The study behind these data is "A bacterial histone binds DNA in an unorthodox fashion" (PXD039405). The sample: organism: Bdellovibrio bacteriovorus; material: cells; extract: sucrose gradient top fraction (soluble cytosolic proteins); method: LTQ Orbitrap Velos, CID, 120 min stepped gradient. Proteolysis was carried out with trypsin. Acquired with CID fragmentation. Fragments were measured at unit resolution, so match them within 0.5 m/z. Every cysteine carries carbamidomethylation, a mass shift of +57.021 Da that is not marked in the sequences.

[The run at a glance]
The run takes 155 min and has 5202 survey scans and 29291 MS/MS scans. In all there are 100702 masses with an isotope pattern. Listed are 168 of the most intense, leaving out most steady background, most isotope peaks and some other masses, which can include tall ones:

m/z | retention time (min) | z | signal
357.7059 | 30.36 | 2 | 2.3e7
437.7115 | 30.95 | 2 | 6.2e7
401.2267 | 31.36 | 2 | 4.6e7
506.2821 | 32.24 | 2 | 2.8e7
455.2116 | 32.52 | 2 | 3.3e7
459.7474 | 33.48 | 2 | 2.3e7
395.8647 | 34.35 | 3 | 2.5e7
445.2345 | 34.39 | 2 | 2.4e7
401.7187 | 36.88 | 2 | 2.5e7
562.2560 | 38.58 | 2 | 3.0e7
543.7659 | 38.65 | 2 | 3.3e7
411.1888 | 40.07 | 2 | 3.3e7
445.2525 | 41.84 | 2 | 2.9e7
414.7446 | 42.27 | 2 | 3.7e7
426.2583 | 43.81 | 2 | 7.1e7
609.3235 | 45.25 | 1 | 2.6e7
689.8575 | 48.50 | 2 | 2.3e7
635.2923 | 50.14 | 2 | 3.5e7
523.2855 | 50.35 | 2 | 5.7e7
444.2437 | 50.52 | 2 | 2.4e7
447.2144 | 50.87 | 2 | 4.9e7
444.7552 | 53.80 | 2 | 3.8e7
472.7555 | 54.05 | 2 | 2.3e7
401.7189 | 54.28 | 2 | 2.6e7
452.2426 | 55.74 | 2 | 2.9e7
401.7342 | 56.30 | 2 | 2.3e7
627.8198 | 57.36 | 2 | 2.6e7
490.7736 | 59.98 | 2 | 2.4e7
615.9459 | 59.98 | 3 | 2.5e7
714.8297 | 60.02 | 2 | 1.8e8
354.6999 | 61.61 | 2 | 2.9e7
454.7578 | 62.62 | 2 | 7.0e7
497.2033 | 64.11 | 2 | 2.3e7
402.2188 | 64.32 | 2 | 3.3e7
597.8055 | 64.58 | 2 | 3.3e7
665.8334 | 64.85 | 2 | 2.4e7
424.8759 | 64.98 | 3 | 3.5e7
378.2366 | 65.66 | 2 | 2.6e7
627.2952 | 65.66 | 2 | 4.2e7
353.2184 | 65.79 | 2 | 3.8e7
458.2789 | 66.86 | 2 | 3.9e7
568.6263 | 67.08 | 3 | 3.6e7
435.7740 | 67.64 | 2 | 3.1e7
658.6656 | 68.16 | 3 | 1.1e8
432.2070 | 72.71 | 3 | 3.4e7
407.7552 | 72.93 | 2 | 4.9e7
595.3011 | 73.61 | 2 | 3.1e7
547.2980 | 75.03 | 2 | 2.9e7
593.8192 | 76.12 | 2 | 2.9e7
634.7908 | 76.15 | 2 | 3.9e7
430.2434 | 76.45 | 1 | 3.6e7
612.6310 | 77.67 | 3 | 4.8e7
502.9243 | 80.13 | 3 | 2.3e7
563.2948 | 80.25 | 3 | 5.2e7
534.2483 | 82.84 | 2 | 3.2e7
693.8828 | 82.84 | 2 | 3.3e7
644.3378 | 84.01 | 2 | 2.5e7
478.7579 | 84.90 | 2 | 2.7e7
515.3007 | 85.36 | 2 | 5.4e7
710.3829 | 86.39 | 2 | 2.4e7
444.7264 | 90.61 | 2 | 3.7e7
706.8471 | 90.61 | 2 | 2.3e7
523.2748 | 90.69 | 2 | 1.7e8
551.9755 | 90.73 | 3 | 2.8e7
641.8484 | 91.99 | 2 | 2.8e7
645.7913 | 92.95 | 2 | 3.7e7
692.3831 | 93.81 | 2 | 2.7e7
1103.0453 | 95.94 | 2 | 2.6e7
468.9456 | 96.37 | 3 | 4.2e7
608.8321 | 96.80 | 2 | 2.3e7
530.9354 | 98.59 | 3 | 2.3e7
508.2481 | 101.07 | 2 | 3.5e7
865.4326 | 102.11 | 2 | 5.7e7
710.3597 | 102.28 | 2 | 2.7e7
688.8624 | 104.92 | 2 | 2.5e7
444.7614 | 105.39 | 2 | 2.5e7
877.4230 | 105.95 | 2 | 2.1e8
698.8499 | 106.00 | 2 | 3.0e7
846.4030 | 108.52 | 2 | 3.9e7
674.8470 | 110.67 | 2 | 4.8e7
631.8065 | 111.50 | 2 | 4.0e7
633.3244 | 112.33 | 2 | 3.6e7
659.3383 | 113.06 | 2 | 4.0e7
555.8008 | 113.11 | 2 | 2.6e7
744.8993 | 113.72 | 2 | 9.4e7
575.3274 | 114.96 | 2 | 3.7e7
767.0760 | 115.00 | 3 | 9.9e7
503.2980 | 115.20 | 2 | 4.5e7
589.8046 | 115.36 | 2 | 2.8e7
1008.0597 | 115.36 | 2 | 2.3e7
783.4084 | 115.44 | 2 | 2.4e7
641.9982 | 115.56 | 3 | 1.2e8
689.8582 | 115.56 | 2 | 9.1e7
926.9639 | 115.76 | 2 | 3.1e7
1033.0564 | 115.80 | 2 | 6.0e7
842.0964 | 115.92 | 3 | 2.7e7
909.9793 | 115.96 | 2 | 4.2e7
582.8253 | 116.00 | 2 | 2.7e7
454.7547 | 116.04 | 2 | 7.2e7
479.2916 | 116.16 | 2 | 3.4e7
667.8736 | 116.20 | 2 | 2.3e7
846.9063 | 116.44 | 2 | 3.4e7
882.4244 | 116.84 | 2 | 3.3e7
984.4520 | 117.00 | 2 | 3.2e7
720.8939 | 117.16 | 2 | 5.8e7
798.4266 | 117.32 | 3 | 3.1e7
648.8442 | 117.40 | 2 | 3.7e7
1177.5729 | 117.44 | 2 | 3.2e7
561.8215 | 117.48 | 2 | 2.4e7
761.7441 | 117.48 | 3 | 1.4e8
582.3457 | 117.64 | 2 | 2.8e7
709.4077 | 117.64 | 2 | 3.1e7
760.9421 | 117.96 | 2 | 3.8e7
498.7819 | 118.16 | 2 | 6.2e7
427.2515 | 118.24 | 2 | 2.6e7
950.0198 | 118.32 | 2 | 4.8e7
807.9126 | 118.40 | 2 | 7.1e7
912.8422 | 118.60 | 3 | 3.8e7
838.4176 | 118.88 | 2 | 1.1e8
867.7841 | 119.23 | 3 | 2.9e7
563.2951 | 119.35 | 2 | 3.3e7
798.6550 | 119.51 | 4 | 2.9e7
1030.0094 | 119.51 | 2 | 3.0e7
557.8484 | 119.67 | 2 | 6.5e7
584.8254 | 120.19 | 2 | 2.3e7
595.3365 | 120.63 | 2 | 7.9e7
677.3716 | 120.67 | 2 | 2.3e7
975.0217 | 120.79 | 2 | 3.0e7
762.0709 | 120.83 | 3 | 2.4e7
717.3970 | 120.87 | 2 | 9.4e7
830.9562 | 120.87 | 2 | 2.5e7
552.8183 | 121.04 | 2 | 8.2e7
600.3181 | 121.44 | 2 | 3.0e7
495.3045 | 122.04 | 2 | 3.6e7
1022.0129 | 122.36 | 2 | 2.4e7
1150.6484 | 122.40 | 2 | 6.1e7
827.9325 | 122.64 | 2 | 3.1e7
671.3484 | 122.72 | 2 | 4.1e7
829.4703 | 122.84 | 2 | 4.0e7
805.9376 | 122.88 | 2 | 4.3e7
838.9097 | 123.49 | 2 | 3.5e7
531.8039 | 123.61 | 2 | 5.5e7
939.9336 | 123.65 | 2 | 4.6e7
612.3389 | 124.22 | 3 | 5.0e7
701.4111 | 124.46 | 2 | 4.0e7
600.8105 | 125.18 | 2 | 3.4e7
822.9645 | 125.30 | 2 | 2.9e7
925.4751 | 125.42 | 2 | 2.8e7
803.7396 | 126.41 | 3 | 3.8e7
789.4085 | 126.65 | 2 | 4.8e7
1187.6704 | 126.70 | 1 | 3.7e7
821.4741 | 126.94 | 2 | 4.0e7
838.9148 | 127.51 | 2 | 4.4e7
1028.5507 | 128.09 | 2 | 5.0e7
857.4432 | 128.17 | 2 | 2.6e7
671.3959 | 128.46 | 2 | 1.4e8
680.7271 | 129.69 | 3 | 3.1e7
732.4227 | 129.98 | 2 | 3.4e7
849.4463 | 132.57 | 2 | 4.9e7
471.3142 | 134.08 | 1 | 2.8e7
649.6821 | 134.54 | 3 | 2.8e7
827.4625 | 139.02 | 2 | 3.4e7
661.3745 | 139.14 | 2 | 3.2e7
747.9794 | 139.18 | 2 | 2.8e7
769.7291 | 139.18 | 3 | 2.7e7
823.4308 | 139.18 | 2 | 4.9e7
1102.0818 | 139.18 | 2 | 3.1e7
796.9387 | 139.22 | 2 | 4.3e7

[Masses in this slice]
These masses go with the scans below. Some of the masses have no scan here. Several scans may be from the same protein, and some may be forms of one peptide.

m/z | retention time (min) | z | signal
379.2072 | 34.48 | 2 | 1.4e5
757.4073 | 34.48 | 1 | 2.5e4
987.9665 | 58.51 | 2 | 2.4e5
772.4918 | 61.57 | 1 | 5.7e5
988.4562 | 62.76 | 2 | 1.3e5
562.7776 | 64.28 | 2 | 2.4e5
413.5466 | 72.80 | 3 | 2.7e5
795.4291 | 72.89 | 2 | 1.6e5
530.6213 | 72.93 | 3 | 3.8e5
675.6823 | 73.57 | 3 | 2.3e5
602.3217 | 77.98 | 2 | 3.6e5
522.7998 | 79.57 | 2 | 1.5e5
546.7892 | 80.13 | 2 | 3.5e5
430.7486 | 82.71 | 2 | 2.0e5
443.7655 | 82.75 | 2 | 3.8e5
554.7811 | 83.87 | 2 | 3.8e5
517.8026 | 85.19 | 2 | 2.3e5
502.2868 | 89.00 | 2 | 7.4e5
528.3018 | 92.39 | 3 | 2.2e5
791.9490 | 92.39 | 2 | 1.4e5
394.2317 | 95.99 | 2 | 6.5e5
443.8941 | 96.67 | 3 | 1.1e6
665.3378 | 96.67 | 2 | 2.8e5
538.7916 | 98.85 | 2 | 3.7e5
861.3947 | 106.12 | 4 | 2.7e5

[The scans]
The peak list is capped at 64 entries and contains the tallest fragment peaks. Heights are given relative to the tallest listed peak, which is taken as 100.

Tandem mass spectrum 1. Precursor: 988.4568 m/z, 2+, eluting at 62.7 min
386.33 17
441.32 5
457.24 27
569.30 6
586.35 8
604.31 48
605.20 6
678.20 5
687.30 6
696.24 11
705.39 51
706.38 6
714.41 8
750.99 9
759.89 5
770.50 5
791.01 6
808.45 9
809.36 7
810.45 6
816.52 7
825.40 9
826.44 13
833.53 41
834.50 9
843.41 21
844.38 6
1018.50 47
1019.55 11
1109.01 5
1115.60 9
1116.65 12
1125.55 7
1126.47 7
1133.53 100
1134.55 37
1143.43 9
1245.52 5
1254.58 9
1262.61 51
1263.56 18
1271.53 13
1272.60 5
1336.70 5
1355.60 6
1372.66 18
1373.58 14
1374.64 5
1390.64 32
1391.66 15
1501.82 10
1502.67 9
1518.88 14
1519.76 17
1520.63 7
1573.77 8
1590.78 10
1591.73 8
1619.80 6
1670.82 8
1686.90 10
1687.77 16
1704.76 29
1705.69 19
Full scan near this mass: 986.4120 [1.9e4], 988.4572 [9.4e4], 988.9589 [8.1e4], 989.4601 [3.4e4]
Best match: LNETQQEN[+0.9840]GQQTFANPR
Estimated confidence: 98%
Source protein: DNA ligase (ligA, Q6MRL9)
Ions assigned: y3 386.33; y4 457.24; y5 604.31; y6 705.39; y7 833.53; y9 1018.50; y10 1133.53; y11 1262.61; y12 1390.64; y13 1518.88; y13(2+) 759.89; y14 1619.80; b6 714.41; b7 843.41; b10 1143.43; b11 1271.53; b12 1372.66; b13 1519.76; b14 1590.78; b15 1704.76; y7-NH3 816.52; y11-NH3 1245.52; y13-H2O(2+) 750.99; b4-NH3 441.32; b5-NH3 569.30; b7-H2O 825.40; b7-NH3 826.44; b10-H2O 1125.55; b10-NH3 1126.47; b11-NH3 1254.58; b12-NH3 1355.60; b14-NH3 1573.77; b15-H2O 1686.90; b15-NH3 1687.77; b6-H2O or y12(2+) 696.24; y10-H2O or a10 1115.60; b13-H2O or y13-NH3 1501.82; y5 13C 605.20; y6 13C 706.38; y7 13C 834.50; b7 13C 844.38; y9 13C 1019.55; y10 13C 1134.55; y11 13C 1263.56; b11 13C 1272.60; y12 13C 1391.66; b13 13C 1520.63; b14 13C 1591.73; b15 13C 1705.69

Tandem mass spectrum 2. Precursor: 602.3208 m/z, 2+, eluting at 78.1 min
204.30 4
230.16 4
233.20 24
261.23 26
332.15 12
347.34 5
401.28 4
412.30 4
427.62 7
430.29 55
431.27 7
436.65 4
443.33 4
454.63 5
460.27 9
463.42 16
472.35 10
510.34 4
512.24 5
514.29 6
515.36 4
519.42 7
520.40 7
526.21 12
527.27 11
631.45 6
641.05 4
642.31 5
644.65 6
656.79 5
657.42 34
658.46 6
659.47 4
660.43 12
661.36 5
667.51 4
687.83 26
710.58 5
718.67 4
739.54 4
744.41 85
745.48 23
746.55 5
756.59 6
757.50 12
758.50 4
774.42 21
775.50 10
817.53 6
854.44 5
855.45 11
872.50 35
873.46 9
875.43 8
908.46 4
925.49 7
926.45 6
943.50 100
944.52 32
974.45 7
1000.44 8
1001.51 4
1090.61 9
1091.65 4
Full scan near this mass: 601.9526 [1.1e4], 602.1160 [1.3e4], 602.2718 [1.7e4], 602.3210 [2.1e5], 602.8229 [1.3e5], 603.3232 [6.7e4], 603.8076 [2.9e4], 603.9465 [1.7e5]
Best match: IFAQSLNPEGK
Estimated confidence: 99%
Source protein: Isoleucine--tRNA ligase (ileS, Q6MKX0)
Ions assigned: y2 204.30; y4 430.29; y6 657.42; y7 744.41; y8 872.50; y9 943.50; y9(2+) 472.35; y10 1090.61; b2 261.23; b3 332.15; b4 460.27; b6 660.43; b7 774.42; b9 1000.44; y4-H2O 412.30; y5-H2O 526.21; y8-NH3 855.45; y9-H2O 925.49; y9-H2O(2+) 463.42; b4-NH3 443.33; b6-H2O 642.31; b7-NH3 757.50; a2 233.20; y4 13C 431.27; y6 13C 658.46; b6 13C 661.36; y7 13C 745.48; b7-NH3 13C 758.50; b7 13C 775.50; y8 13C 873.46; y9 13C 944.52; b9 13C 1001.51; y10 13C 1091.65

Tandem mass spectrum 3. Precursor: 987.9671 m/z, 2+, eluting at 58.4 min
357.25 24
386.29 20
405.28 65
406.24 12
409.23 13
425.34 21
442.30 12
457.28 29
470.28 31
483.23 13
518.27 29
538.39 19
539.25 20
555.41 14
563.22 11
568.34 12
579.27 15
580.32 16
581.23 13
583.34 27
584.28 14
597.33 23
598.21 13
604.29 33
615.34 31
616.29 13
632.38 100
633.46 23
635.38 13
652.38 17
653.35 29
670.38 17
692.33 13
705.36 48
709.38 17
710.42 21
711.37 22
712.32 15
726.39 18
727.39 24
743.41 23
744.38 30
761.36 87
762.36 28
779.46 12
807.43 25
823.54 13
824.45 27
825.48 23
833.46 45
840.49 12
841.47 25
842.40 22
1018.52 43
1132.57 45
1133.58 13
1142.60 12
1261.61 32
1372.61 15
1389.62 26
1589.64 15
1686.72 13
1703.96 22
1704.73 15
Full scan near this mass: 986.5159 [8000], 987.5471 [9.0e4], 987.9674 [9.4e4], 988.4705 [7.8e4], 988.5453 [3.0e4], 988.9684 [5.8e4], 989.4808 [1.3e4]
Against scan 1, this peptide measures about 0.98 Da lighter. The peaks in common include that scan's y3, y4, y5, y6, y7 and y9.
Best match: LNETQQENGQQTFANPR
Estimated confidence: 99%
Source protein: DNA ligase (ligA, Q6MRL9)
Ions assigned: y3 386.29; y4 457.28; y5 604.29; y6 705.36; y7 833.46; y9 1018.52; y10 1132.57; y11 1261.61; y12 1389.62; b3 357.25; b10 1142.60; b14 1589.64; y12-NH3 1372.61; b5-H2O 568.34; b15-NH3 1686.72; y10 13C 1133.58

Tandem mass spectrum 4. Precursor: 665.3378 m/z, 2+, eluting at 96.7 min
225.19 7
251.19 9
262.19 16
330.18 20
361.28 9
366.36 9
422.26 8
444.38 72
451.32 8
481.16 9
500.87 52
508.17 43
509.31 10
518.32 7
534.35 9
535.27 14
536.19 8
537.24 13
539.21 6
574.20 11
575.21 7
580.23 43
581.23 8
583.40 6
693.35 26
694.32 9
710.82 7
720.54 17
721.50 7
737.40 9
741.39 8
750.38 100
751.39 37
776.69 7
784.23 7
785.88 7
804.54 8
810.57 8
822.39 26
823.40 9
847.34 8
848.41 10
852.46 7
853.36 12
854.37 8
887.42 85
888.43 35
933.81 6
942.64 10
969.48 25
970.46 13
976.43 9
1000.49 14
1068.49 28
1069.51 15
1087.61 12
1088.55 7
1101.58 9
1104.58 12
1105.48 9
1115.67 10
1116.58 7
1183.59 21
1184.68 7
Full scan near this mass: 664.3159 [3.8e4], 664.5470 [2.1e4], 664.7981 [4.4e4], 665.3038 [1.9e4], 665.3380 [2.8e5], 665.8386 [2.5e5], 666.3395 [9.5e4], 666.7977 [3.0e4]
Best match: VDDLHIEFVDK
Estimated confidence: 99%
Source protein: Isoleucine--tRNA ligase (ileS, Q6MKX0)
Ions assigned: y2 262.19; y3 361.28; y4 508.17; y6 750.38; y7 887.42; y7(2+) 444.38; y8 1000.49; y8(2+) 500.87; y9 1115.67; b3 330.18; b5 580.23; b6 693.35; b7 822.39; b8 969.48; b9 1068.49; b10 1183.59; y4 13C 509.31; b5 13C 581.23; b6 13C 694.32; y6 13C 751.39; b7 13C 823.40; y7 13C 888.43; b8 13C 970.46; b9 13C 1069.51; y9 13C 1116.58; b10 13C 1184.68

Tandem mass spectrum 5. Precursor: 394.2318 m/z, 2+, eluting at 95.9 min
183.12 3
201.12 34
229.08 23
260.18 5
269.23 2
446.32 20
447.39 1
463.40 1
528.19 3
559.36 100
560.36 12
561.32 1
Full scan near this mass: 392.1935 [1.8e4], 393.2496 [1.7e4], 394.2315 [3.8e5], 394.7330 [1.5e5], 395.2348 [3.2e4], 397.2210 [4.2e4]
Best match: DIIADLK
Estimated confidence: 45%
Not ruled out: DLIADLK - 45%
Source protein: Isoleucine--tRNA ligase (ileS, Q6MKX0)
Ions assigned, taking the likeliest candidate: y2 260.18; y4 446.32; y5 559.36; b2 229.08; b5 528.19; a2 201.12; y4 13C 447.39; y5 13C 560.36

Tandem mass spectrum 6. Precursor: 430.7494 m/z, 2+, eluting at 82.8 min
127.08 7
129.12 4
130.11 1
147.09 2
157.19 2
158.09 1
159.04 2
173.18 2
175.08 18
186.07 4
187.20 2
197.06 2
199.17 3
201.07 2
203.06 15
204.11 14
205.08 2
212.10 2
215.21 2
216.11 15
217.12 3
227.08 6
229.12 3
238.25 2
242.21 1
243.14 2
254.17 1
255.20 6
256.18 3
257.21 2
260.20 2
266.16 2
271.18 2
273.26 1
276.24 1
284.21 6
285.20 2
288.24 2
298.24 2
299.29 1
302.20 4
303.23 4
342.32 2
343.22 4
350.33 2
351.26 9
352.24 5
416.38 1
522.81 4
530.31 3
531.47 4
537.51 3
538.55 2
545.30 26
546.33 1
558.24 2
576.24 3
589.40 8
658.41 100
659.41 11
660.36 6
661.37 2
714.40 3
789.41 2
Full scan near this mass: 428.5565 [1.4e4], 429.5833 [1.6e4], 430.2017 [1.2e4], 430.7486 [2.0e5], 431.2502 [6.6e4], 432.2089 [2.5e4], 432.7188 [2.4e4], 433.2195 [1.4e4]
Best match: AMIELGVK
Estimated confidence: 99%
Source protein: DNA ligase (ligA, Q6MRL9)
Ions assigned: y1 147.09; y3 303.23; y5 545.30; y6 658.41; b2 203.06; b5 558.24; b7 714.40; y1-H2O 129.12; y2-NH3 229.12; a2 175.08; a5 530.31; y5 13C 546.33; y6 13C 659.41

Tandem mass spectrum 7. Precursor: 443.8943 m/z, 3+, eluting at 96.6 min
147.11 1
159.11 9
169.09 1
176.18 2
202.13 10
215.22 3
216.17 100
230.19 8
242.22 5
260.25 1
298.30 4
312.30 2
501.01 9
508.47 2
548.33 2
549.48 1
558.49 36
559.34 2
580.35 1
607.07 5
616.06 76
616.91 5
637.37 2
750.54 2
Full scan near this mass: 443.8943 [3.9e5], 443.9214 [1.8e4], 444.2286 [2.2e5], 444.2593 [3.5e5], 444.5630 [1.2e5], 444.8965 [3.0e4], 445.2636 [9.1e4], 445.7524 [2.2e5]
Same neutral mass as scan 4, at another charge and at about the same time. The peaks in common include that scan's b5, y6 and y8(2+).
Best match: VDDLHIEFVDK
Estimated confidence: 99%
Source protein: Isoleucine--tRNA ligase (ileS, Q6MKX0)
Ions assigned: y5 637.37; y6 750.54; y8(2+) 501.01; y9(2+) 558.49; y10(2+) 616.06; b2 215.22; b5 580.35; y10-H2O(2+) 607.07; b3-H2O 312.30

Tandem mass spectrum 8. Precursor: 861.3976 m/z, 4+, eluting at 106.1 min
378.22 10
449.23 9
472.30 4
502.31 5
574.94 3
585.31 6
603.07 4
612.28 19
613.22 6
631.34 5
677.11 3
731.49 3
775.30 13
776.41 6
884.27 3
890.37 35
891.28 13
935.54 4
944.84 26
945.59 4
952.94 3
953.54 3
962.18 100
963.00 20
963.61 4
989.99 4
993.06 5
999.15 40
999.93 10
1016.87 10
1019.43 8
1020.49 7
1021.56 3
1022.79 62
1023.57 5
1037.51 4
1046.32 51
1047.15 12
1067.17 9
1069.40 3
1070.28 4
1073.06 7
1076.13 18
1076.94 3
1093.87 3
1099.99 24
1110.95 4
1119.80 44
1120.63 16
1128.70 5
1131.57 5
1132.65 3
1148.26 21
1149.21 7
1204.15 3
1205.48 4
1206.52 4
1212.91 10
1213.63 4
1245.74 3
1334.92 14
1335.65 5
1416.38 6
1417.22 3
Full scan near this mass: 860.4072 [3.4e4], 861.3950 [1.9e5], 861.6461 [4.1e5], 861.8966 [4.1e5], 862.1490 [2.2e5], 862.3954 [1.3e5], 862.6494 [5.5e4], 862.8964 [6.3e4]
Best match: IISSDHVTTESGTGVVHMAPAFGEEDYYACAK
Estimated confidence: 90%
Source protein: Isoleucine--tRNA ligase (ileS, Q6MKX0)
Ions assigned: y3 378.22; y4 449.23; y5 612.28; y6 775.30; y7 890.37; y8 1019.43; y10 1205.48; b19(2+) 962.18; b21(2+) 1046.32; b22(2+) 1119.80; b23(2+) 1148.26; b24(2+) 1212.91; b26(2+) 1334.92; b27(2+) 1416.38; b27(3+) 944.84; b28(3+) 999.15; b29(3+) 1022.79; b30(3+) 1076.13; b19-H2O(2+) 952.94; y5 13C 613.22; y6 13C 776.41; y7 13C 891.28

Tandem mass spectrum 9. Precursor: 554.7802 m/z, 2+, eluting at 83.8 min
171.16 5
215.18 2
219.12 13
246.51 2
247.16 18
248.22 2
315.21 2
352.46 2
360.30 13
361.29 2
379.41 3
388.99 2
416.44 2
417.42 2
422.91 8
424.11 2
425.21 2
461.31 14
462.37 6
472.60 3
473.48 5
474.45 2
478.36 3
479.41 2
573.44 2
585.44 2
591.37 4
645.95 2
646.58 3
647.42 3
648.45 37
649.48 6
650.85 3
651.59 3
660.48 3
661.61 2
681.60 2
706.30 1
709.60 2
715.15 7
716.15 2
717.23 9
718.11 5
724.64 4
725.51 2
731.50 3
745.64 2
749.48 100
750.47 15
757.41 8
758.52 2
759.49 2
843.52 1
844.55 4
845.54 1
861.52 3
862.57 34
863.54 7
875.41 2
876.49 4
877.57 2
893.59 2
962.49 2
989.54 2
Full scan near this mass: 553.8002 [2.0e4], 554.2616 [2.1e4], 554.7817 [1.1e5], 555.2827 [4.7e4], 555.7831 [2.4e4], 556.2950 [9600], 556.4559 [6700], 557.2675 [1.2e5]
Best match: DMITGETLTK
Estimated confidence: 99%
Source protein: Isoleucine--tRNA ligase (ileS, Q6MKX0)
Ions assigned: y2 248.22; y3 361.29; y4 462.37; y5 591.37; y6 648.45; y7 749.48; y8 862.57; b2 247.16; b3 360.30; b4 461.31; b8 861.52; b9 962.49; y7-H2O 731.50; y8-H2O 844.55; y8-H2O(2+) 422.91; a2 219.12; y6 13C 649.48; y7 13C 750.47; y8 13C 863.54

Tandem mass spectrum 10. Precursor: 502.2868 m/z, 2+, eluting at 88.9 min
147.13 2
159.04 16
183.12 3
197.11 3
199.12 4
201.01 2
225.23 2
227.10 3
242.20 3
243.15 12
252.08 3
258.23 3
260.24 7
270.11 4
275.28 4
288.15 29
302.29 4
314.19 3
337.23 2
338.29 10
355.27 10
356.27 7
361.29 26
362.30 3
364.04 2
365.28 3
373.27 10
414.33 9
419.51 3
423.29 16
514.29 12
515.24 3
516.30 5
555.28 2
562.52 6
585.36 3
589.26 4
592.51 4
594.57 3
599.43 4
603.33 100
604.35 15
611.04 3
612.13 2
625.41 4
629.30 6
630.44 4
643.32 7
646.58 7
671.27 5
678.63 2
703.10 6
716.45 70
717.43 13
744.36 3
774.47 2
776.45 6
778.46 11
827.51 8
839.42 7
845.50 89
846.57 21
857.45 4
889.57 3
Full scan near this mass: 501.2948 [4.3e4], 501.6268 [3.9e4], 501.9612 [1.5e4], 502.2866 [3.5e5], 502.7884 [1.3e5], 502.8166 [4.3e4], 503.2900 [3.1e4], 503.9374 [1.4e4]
Best match: SAELLETLK
Estimated confidence: 99%
Source protein: Isoleucine--tRNA ligase (ileS, Q6MKX0)
Ions assigned: y1 147.13; y2 260.24; y3 361.29; y5 603.33; y6 716.45; y7 845.50; y7(2+) 423.29; b2 159.04; b3 288.15; b5 514.29; b6 643.32; b7 744.36; b8 857.45; y2-H2O 242.20; y2-NH3 243.15; y5-H2O 585.36; y7-H2O 827.51; y7-H2O(2+) 414.33; b3-H2O 270.11; b6-H2O 625.41; b8-H2O 839.42; y3 13C 362.30; b5 13C 515.24; y5 13C 604.35; y6 13C 717.43; y7 13C 846.57

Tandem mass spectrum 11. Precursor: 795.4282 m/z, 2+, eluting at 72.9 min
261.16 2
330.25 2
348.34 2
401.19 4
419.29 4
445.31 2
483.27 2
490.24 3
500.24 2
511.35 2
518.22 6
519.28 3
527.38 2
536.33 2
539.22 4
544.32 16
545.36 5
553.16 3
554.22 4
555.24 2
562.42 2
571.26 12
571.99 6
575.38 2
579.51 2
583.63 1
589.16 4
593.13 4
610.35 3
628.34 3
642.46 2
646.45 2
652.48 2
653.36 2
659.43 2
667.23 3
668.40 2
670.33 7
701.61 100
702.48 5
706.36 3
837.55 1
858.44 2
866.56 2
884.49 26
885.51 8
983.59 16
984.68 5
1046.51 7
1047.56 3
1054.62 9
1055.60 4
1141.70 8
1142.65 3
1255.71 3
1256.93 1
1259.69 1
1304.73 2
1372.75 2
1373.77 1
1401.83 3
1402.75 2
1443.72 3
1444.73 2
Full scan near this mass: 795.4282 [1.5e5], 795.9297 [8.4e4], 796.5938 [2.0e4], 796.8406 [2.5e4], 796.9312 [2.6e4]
Best match: STPYSAVKPDVNLAK
Estimated confidence: 99%
Source protein: Isoleucine--tRNA ligase (ileS, Q6MKX0)
Ions assigned: y4 445.31; y5 544.32; y6 659.43; y8 884.49; y9 983.59; y10 1054.62; y11 1141.70; y11(2+) 571.26; y13 1401.83; y13(2+) 701.61; b5 536.33; b7 706.36; b10 1046.51; b12 1259.69; b13 1372.75; b14 1443.72; y5-NH3 527.38; y8-H2O 866.56; b5-H2O 518.22; b6-H2O 589.16; b5-H2O 13C 519.28; y5 13C 545.36; y8 13C 885.51; y9 13C 984.68; b10 13C 1047.56; y10 13C 1055.60; y11 13C 1142.65; b13 13C 1373.77; y13 13C 1402.75; b14 13C 1444.73

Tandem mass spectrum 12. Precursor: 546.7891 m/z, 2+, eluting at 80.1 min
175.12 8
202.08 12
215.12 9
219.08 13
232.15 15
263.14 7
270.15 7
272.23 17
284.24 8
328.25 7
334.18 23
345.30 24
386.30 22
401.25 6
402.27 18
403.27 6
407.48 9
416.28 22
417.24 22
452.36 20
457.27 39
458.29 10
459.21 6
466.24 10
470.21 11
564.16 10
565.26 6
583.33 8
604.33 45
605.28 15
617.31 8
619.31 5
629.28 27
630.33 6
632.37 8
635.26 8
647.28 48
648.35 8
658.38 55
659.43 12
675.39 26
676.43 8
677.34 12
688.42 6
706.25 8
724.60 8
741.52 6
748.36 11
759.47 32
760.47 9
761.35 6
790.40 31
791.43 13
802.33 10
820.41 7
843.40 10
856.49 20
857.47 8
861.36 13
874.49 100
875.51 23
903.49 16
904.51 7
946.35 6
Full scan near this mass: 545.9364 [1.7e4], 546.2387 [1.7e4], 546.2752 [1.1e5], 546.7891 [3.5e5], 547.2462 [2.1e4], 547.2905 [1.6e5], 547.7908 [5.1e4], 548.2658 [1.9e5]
Best match: AM[+15.9949]DTLVTLGR
Estimated confidence: 99%
Source protein: Isoleucine--tRNA ligase (ileS, Q6MKX0)
Ions assigned: y1 175.12; y2 232.15; y3 345.30; y6 658.38; y7 759.47; y8 874.49; b2 219.08; b3 334.18; b6 647.28; b7 748.36; b8 861.36; y2-NH3 215.12; y3-NH3 328.25; y7-H2O 741.52; y8-H2O 856.49; b4-H2O 417.24; b6-H2O 629.28; b8-H2O 843.40; a6 619.31; b6 13C 648.35; y6 13C 659.43; y7 13C 760.47; y8 13C 875.51

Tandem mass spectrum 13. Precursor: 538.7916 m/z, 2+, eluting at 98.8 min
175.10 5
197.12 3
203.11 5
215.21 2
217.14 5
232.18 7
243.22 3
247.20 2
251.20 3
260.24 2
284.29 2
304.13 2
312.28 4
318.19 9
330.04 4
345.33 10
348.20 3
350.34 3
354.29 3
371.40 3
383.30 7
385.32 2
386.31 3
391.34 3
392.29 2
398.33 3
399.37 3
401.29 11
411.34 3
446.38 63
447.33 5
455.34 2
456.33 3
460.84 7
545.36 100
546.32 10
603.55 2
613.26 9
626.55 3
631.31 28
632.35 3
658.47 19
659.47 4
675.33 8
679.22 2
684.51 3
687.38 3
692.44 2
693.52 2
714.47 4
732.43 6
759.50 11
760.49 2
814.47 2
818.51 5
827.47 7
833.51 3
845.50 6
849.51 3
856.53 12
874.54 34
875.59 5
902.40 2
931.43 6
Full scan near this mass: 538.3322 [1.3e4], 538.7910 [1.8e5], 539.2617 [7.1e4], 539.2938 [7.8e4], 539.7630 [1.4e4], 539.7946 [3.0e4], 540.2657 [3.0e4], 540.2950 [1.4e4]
Relative to scan 12, this peptide measures about 15.99 Da lighter. Recurring here: scan 12's y2, y3, y6, y7 and y8. Moved by the same mass: scan 12's b2 to 203.11, b3 to 318.19, b6 to 631.31, b7 to 732.43, b8 to 845.50.
Best match: AMDTLVTLGR
Estimated confidence: 99%
Source protein: Isoleucine--tRNA ligase (ileS, Q6MKX0)
Ions assigned: y2 232.18; y3 345.33; y4 446.38; y5 545.36; y6 658.47; y7 759.50; y8 874.54; b2 203.11; b3 318.19; b6 631.31; b7 732.43; b8 845.50; y2-NH3 215.21; y8-H2O 856.53; b4-H2O 401.29; b6-H2O 613.26; b7-H2O 714.47; b8-H2O 827.47; y4 13C 447.33; y5 13C 546.32; b6 13C 632.35; y6 13C 659.47; y7 13C 760.49; y8 13C 875.59

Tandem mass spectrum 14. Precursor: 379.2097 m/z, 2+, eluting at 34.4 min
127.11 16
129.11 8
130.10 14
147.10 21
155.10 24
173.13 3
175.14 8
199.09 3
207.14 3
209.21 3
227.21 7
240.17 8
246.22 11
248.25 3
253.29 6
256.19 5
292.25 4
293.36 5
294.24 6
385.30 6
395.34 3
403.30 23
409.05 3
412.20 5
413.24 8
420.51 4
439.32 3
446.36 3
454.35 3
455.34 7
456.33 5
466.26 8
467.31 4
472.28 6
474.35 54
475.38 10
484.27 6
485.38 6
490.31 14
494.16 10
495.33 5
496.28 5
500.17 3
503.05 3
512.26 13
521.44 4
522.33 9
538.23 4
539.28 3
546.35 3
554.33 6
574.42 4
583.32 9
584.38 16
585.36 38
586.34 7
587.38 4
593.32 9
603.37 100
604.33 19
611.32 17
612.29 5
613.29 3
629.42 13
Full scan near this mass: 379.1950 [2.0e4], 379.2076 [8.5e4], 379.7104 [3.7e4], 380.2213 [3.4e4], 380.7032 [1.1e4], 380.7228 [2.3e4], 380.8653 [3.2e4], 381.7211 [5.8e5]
Best match: GPEEVVK
Estimated confidence: 98%
Source protein: DNA ligase (ligA, Q6MRL9)
Ions assigned: y1 147.10; y2 246.22; y4 474.35; y5 603.37; b2 155.10; b4 413.24; b5 512.26; b6 611.32; y1-H2O 129.11; y1-NH3 130.10; y5-H2O 585.36; b5-H2O 494.16; b6-H2O 593.32; a2 127.11; a3 256.19; a5 484.27; a6 583.32; y4 13C 475.38; b5-H2O 13C 495.33; y5 13C 604.33; b6 13C 612.29

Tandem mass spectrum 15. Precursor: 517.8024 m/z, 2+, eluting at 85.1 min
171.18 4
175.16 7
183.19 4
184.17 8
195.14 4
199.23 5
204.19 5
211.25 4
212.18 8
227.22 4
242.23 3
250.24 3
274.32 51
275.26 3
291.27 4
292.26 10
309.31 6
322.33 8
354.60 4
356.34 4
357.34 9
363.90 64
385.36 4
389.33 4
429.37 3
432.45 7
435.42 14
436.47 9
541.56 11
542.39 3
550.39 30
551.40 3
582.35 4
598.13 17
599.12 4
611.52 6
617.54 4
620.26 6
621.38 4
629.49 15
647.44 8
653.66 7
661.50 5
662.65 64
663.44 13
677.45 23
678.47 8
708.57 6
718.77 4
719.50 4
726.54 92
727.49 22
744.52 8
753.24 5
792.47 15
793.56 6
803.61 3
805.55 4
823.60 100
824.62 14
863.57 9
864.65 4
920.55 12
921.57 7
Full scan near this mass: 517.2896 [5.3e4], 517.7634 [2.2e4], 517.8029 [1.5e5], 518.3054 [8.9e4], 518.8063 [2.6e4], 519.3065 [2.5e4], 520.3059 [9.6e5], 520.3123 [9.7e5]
Best match: NPPPLLEVR
Estimated confidence: 98%
Source protein: DNA ligase (ligA, Q6MRL9)
Ions assigned: y1 175.16; y2 274.32; y5 629.49; y6 726.54; y6(2+) 363.90; y7 823.60; y8 920.55; b2 212.18; b3 309.31; y3-H2O 385.36; y5-H2O 611.52; y6-H2O 708.57; y7-H2O 805.55; b2-NH3 195.14; b3-H2O 291.27; b3-NH3 292.26; b4-NH3 389.33; b7-NH3 744.52; a2 184.17; y6 13C 727.49; y7 13C 824.62; y8 13C 921.57

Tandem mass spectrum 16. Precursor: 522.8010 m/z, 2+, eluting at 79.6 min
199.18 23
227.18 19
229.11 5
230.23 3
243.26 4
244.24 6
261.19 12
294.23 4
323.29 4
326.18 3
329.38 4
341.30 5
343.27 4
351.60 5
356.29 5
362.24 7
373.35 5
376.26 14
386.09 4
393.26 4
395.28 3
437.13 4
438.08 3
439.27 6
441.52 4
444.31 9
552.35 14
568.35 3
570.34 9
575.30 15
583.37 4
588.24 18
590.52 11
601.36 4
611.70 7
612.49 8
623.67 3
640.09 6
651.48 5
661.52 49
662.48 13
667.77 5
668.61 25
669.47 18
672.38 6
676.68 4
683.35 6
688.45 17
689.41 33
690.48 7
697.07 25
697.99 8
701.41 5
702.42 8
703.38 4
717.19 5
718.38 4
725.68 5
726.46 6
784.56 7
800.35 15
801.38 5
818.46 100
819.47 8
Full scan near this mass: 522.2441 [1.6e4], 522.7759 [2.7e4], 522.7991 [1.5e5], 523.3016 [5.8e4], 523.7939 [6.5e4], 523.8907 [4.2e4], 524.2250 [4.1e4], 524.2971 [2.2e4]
Best match: LIETLVDNK
Estimated confidence: 99%
Source protein: DNA ligase (ligA, Q6MRL9)
Ions assigned: y2 261.19; y3 376.26; y5 588.24; y6 689.41; y7 818.46; b2 227.18; b3 356.29; b5 570.34; b6 669.47; b7 784.56; y2-H2O 243.26; y2-NH3 244.24; y6-NH3 672.38; y7-H2O 800.35; b4-H2O 439.27; b5-H2O 552.35; b6-H2O 651.48; a2 199.18; y6 13C 690.48; y7 13C 819.47

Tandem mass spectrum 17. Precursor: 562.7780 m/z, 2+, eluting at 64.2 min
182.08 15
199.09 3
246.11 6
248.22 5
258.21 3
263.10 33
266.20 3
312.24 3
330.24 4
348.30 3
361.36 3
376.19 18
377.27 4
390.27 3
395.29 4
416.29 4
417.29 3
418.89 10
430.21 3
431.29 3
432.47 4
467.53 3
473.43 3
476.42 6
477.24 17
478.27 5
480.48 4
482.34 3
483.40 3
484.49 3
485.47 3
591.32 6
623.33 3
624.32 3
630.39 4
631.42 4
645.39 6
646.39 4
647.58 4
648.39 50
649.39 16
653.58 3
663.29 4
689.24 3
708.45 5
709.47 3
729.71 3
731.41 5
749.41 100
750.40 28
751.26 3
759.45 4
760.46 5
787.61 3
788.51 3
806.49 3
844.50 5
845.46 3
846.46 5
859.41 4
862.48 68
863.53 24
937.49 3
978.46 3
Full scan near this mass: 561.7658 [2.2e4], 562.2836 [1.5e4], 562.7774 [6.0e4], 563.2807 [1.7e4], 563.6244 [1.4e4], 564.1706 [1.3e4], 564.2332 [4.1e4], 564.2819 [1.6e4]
Relative to scan 9, the neutral mass is about 16.00 Da heavier. Recurring here: scan 9's y2, y3, y5, y6, y7 and y8. Moved by the same mass: that scan's b2 to 263.10, b3 to 376.19, b4 to 477.24, b9 to 978.46.
Best match: DM[+15.9949]ITGETLTK
Estimated confidence: 99%
Source protein: Isoleucine--tRNA ligase (ileS, Q6MKX0)
Ions assigned: y2 248.22; y3 361.36; y5 591.32; y6 648.39; y7 749.41; y8 862.48; b2 263.10; b3 376.19; b4 477.24; b6 663.29; b9 978.46; y6-H2O 630.39; y6-NH3 631.42; y7-H2O 731.41; y8-H2O 844.50; b8-H2O 859.41; b3 13C 377.27; b4 13C 478.27; y6 13C 649.39; y7 13C 750.40; y8 13C 863.53

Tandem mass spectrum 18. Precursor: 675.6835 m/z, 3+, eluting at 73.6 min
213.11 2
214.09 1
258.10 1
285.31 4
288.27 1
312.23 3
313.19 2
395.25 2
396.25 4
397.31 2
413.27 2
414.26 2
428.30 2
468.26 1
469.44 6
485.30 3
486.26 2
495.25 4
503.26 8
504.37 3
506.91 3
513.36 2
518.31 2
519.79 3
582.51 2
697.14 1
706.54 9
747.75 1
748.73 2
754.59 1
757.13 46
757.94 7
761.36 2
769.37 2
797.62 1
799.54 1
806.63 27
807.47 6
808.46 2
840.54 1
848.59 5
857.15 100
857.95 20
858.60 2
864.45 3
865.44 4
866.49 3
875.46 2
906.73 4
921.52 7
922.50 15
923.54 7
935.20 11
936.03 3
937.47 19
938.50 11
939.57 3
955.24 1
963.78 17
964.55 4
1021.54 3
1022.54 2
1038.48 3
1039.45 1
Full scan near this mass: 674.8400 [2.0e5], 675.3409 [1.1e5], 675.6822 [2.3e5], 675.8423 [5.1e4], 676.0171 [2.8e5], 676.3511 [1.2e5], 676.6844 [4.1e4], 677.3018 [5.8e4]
Best match: VGGVTVTNATLHNQDEITR
Estimated confidence: 99%
Source protein: DNA ligase (ligA, Q6MRL9)
Ions assigned: y4 518.31; y12(2+) 706.54; y13(2+) 757.13; y14(2+) 806.63; y15(2+) 857.15; y16(2+) 906.73; y17(2+) 935.20; y18(2+) 963.78; b5-H2O 396.25; b6-H2O 495.25

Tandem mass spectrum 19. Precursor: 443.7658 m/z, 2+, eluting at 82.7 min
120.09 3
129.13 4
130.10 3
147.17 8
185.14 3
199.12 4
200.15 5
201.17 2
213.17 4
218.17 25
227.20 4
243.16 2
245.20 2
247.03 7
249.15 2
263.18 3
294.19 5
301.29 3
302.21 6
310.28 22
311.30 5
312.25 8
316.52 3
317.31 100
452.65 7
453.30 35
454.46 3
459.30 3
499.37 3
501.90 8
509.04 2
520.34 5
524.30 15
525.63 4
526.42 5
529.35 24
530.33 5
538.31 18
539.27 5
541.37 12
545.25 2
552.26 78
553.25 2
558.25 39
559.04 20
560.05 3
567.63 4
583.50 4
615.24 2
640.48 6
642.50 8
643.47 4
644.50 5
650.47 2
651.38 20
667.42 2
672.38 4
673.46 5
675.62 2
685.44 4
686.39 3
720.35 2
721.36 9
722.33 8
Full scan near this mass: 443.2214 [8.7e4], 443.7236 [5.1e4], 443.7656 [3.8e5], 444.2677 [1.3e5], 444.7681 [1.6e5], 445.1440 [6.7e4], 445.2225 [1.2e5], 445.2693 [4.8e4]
Best match: EDLLVVAK
Estimated confidence: 99%
Source protein: DNA ligase (ligA, Q6MRL9)
Ions assigned: y1 147.17; y2 218.17; y3 317.31; y5 529.35; y6 642.50; b2 245.20; y1-H2O 129.13; b4-H2O 453.30; b5-H2O 552.26; b6-H2O 651.38; b4-H2O 13C 454.46; y5 13C 530.33; b5-H2O 13C 553.25; y6 13C 643.47

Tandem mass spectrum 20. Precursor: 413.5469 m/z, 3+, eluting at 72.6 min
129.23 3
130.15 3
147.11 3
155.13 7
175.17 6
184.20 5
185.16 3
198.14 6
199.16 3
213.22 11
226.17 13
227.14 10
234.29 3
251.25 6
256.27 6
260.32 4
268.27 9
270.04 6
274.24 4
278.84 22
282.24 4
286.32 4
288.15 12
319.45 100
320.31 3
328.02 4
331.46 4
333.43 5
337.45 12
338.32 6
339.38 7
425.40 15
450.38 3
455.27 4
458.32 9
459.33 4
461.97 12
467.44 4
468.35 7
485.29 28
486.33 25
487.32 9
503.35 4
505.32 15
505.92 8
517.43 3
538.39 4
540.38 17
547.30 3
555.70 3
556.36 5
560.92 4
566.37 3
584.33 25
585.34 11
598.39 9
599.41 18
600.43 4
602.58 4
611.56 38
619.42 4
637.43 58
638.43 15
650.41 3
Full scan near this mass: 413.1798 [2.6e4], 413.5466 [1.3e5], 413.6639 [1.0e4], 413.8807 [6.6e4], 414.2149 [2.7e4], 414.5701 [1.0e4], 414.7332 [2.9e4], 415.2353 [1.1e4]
Best match: QTSWVPDHLR
Estimated confidence: 99%
Source protein: Isoleucine--tRNA ligase (ileS, Q6MKX0)
Ions assigned: y1 175.17; y2 288.15; y3 425.40; y4 540.38; y5 637.43; y5(2+) 319.45; y7(2+) 461.97; y8(2+) 505.32; y8(3+) 337.45; b4 503.35; b4-H2O 485.29; b5-H2O 584.33; b5-H2O 13C 585.34; y5 13C 638.43

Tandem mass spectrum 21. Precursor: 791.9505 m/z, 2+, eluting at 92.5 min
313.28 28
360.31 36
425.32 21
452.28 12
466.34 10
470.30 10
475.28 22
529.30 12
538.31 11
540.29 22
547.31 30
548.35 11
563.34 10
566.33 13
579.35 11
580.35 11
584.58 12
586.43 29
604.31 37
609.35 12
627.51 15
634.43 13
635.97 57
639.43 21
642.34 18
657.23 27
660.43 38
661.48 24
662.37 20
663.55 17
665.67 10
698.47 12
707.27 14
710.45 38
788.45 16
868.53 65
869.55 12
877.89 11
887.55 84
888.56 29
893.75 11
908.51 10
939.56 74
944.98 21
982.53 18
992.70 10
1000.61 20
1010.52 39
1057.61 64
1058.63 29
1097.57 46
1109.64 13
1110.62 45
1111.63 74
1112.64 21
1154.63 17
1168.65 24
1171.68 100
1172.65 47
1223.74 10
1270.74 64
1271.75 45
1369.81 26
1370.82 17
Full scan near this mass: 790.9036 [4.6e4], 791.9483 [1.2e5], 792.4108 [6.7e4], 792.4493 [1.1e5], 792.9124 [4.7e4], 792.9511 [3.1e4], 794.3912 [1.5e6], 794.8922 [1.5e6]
Best match: NVVVNGLVLAEDGRK
Estimated confidence: 99%
Source protein: Isoleucine--tRNA ligase (ileS, Q6MKX0)
Ions assigned: y3 360.31; y4 475.28; y5 604.31; y7 788.45; y8 887.55; y9 1000.61; y10 1057.61; y10(2+) 529.30; y11 1171.68; y12 1270.74; y12(2+) 635.97; y13 1369.81; b3 313.28; b9 908.51; b12 1223.74; y11-NH3 1154.63; b6-NH3 566.33; y8 13C 888.56; y10 13C 1058.63; y11 13C 1172.65; y12 13C 1271.75; y13 13C 1370.82

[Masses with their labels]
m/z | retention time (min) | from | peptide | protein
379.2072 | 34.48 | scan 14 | GPEEVVK | ligA
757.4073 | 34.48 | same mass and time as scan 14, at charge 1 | GPEEVVK | ligA
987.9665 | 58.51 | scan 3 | LNETQQENGQQTFANPR | ligA
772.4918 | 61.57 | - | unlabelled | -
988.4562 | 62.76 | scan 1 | LNETQQEN[+0.9840]GQQTFANPR | ligA
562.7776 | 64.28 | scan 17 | DM[+15.9949]ITGETLTK | ileS
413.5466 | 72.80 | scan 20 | QTSWVPDHLR | ileS
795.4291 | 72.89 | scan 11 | STPYSAVKPDVNLAK | ileS
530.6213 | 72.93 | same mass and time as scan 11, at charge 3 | STPYSAVKPDVNLAK | ileS
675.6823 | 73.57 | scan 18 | VGGVTVTNATLHNQDEITR | ligA
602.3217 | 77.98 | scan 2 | IFAQSLNPEGK | ileS
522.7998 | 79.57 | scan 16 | LIETLVDNK | ligA
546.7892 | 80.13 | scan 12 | AM[+15.9949]DTLVTLGR | ileS
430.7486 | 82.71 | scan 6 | AMIELGVK | ligA
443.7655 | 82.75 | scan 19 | EDLLVVAK | ligA
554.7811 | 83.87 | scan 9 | DMITGETLTK | ileS
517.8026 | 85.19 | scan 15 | NPPPLLEVR | ligA
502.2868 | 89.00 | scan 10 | SAELLETLK | ileS
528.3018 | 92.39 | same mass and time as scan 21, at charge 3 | NVVVNGLVLAEDGRK | ileS
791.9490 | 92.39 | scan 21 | NVVVNGLVLAEDGRK | ileS
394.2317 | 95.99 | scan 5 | DIIADLK (I or L uncertain) | ileS
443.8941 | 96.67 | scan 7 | VDDLHIEFVDK | ileS
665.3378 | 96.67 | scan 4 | VDDLHIEFVDK | ileS
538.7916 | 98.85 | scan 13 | AMDTLVTLGR | ileS
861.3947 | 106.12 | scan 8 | IISSDHVTTESGTGVVHMAPAFGEEDYYACAK | ileS

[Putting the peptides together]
- Scans 1, 3, 6, 14, 15, 16, 18 and 19: 7 peptides of DNA ligase (ligA, Q6MRL9). These scans cover residues 179-187, 200-216, 274-288, 368-386, 478-486 and 595-602 of its 684 residues.
- Scans 2, 4, 5, 7, 8, 9, 10, 11, 12, 13, 17, 20 and 21: 10 peptides of Isoleucine--tRNA ligase (ileS, Q6MKX0). These scans cover residues 8-22, 36-46, 316-347, 380-386, 436-445, 498-508, 589-603, 814-823, 846-854 and 1012-1021 of its 1056 residues.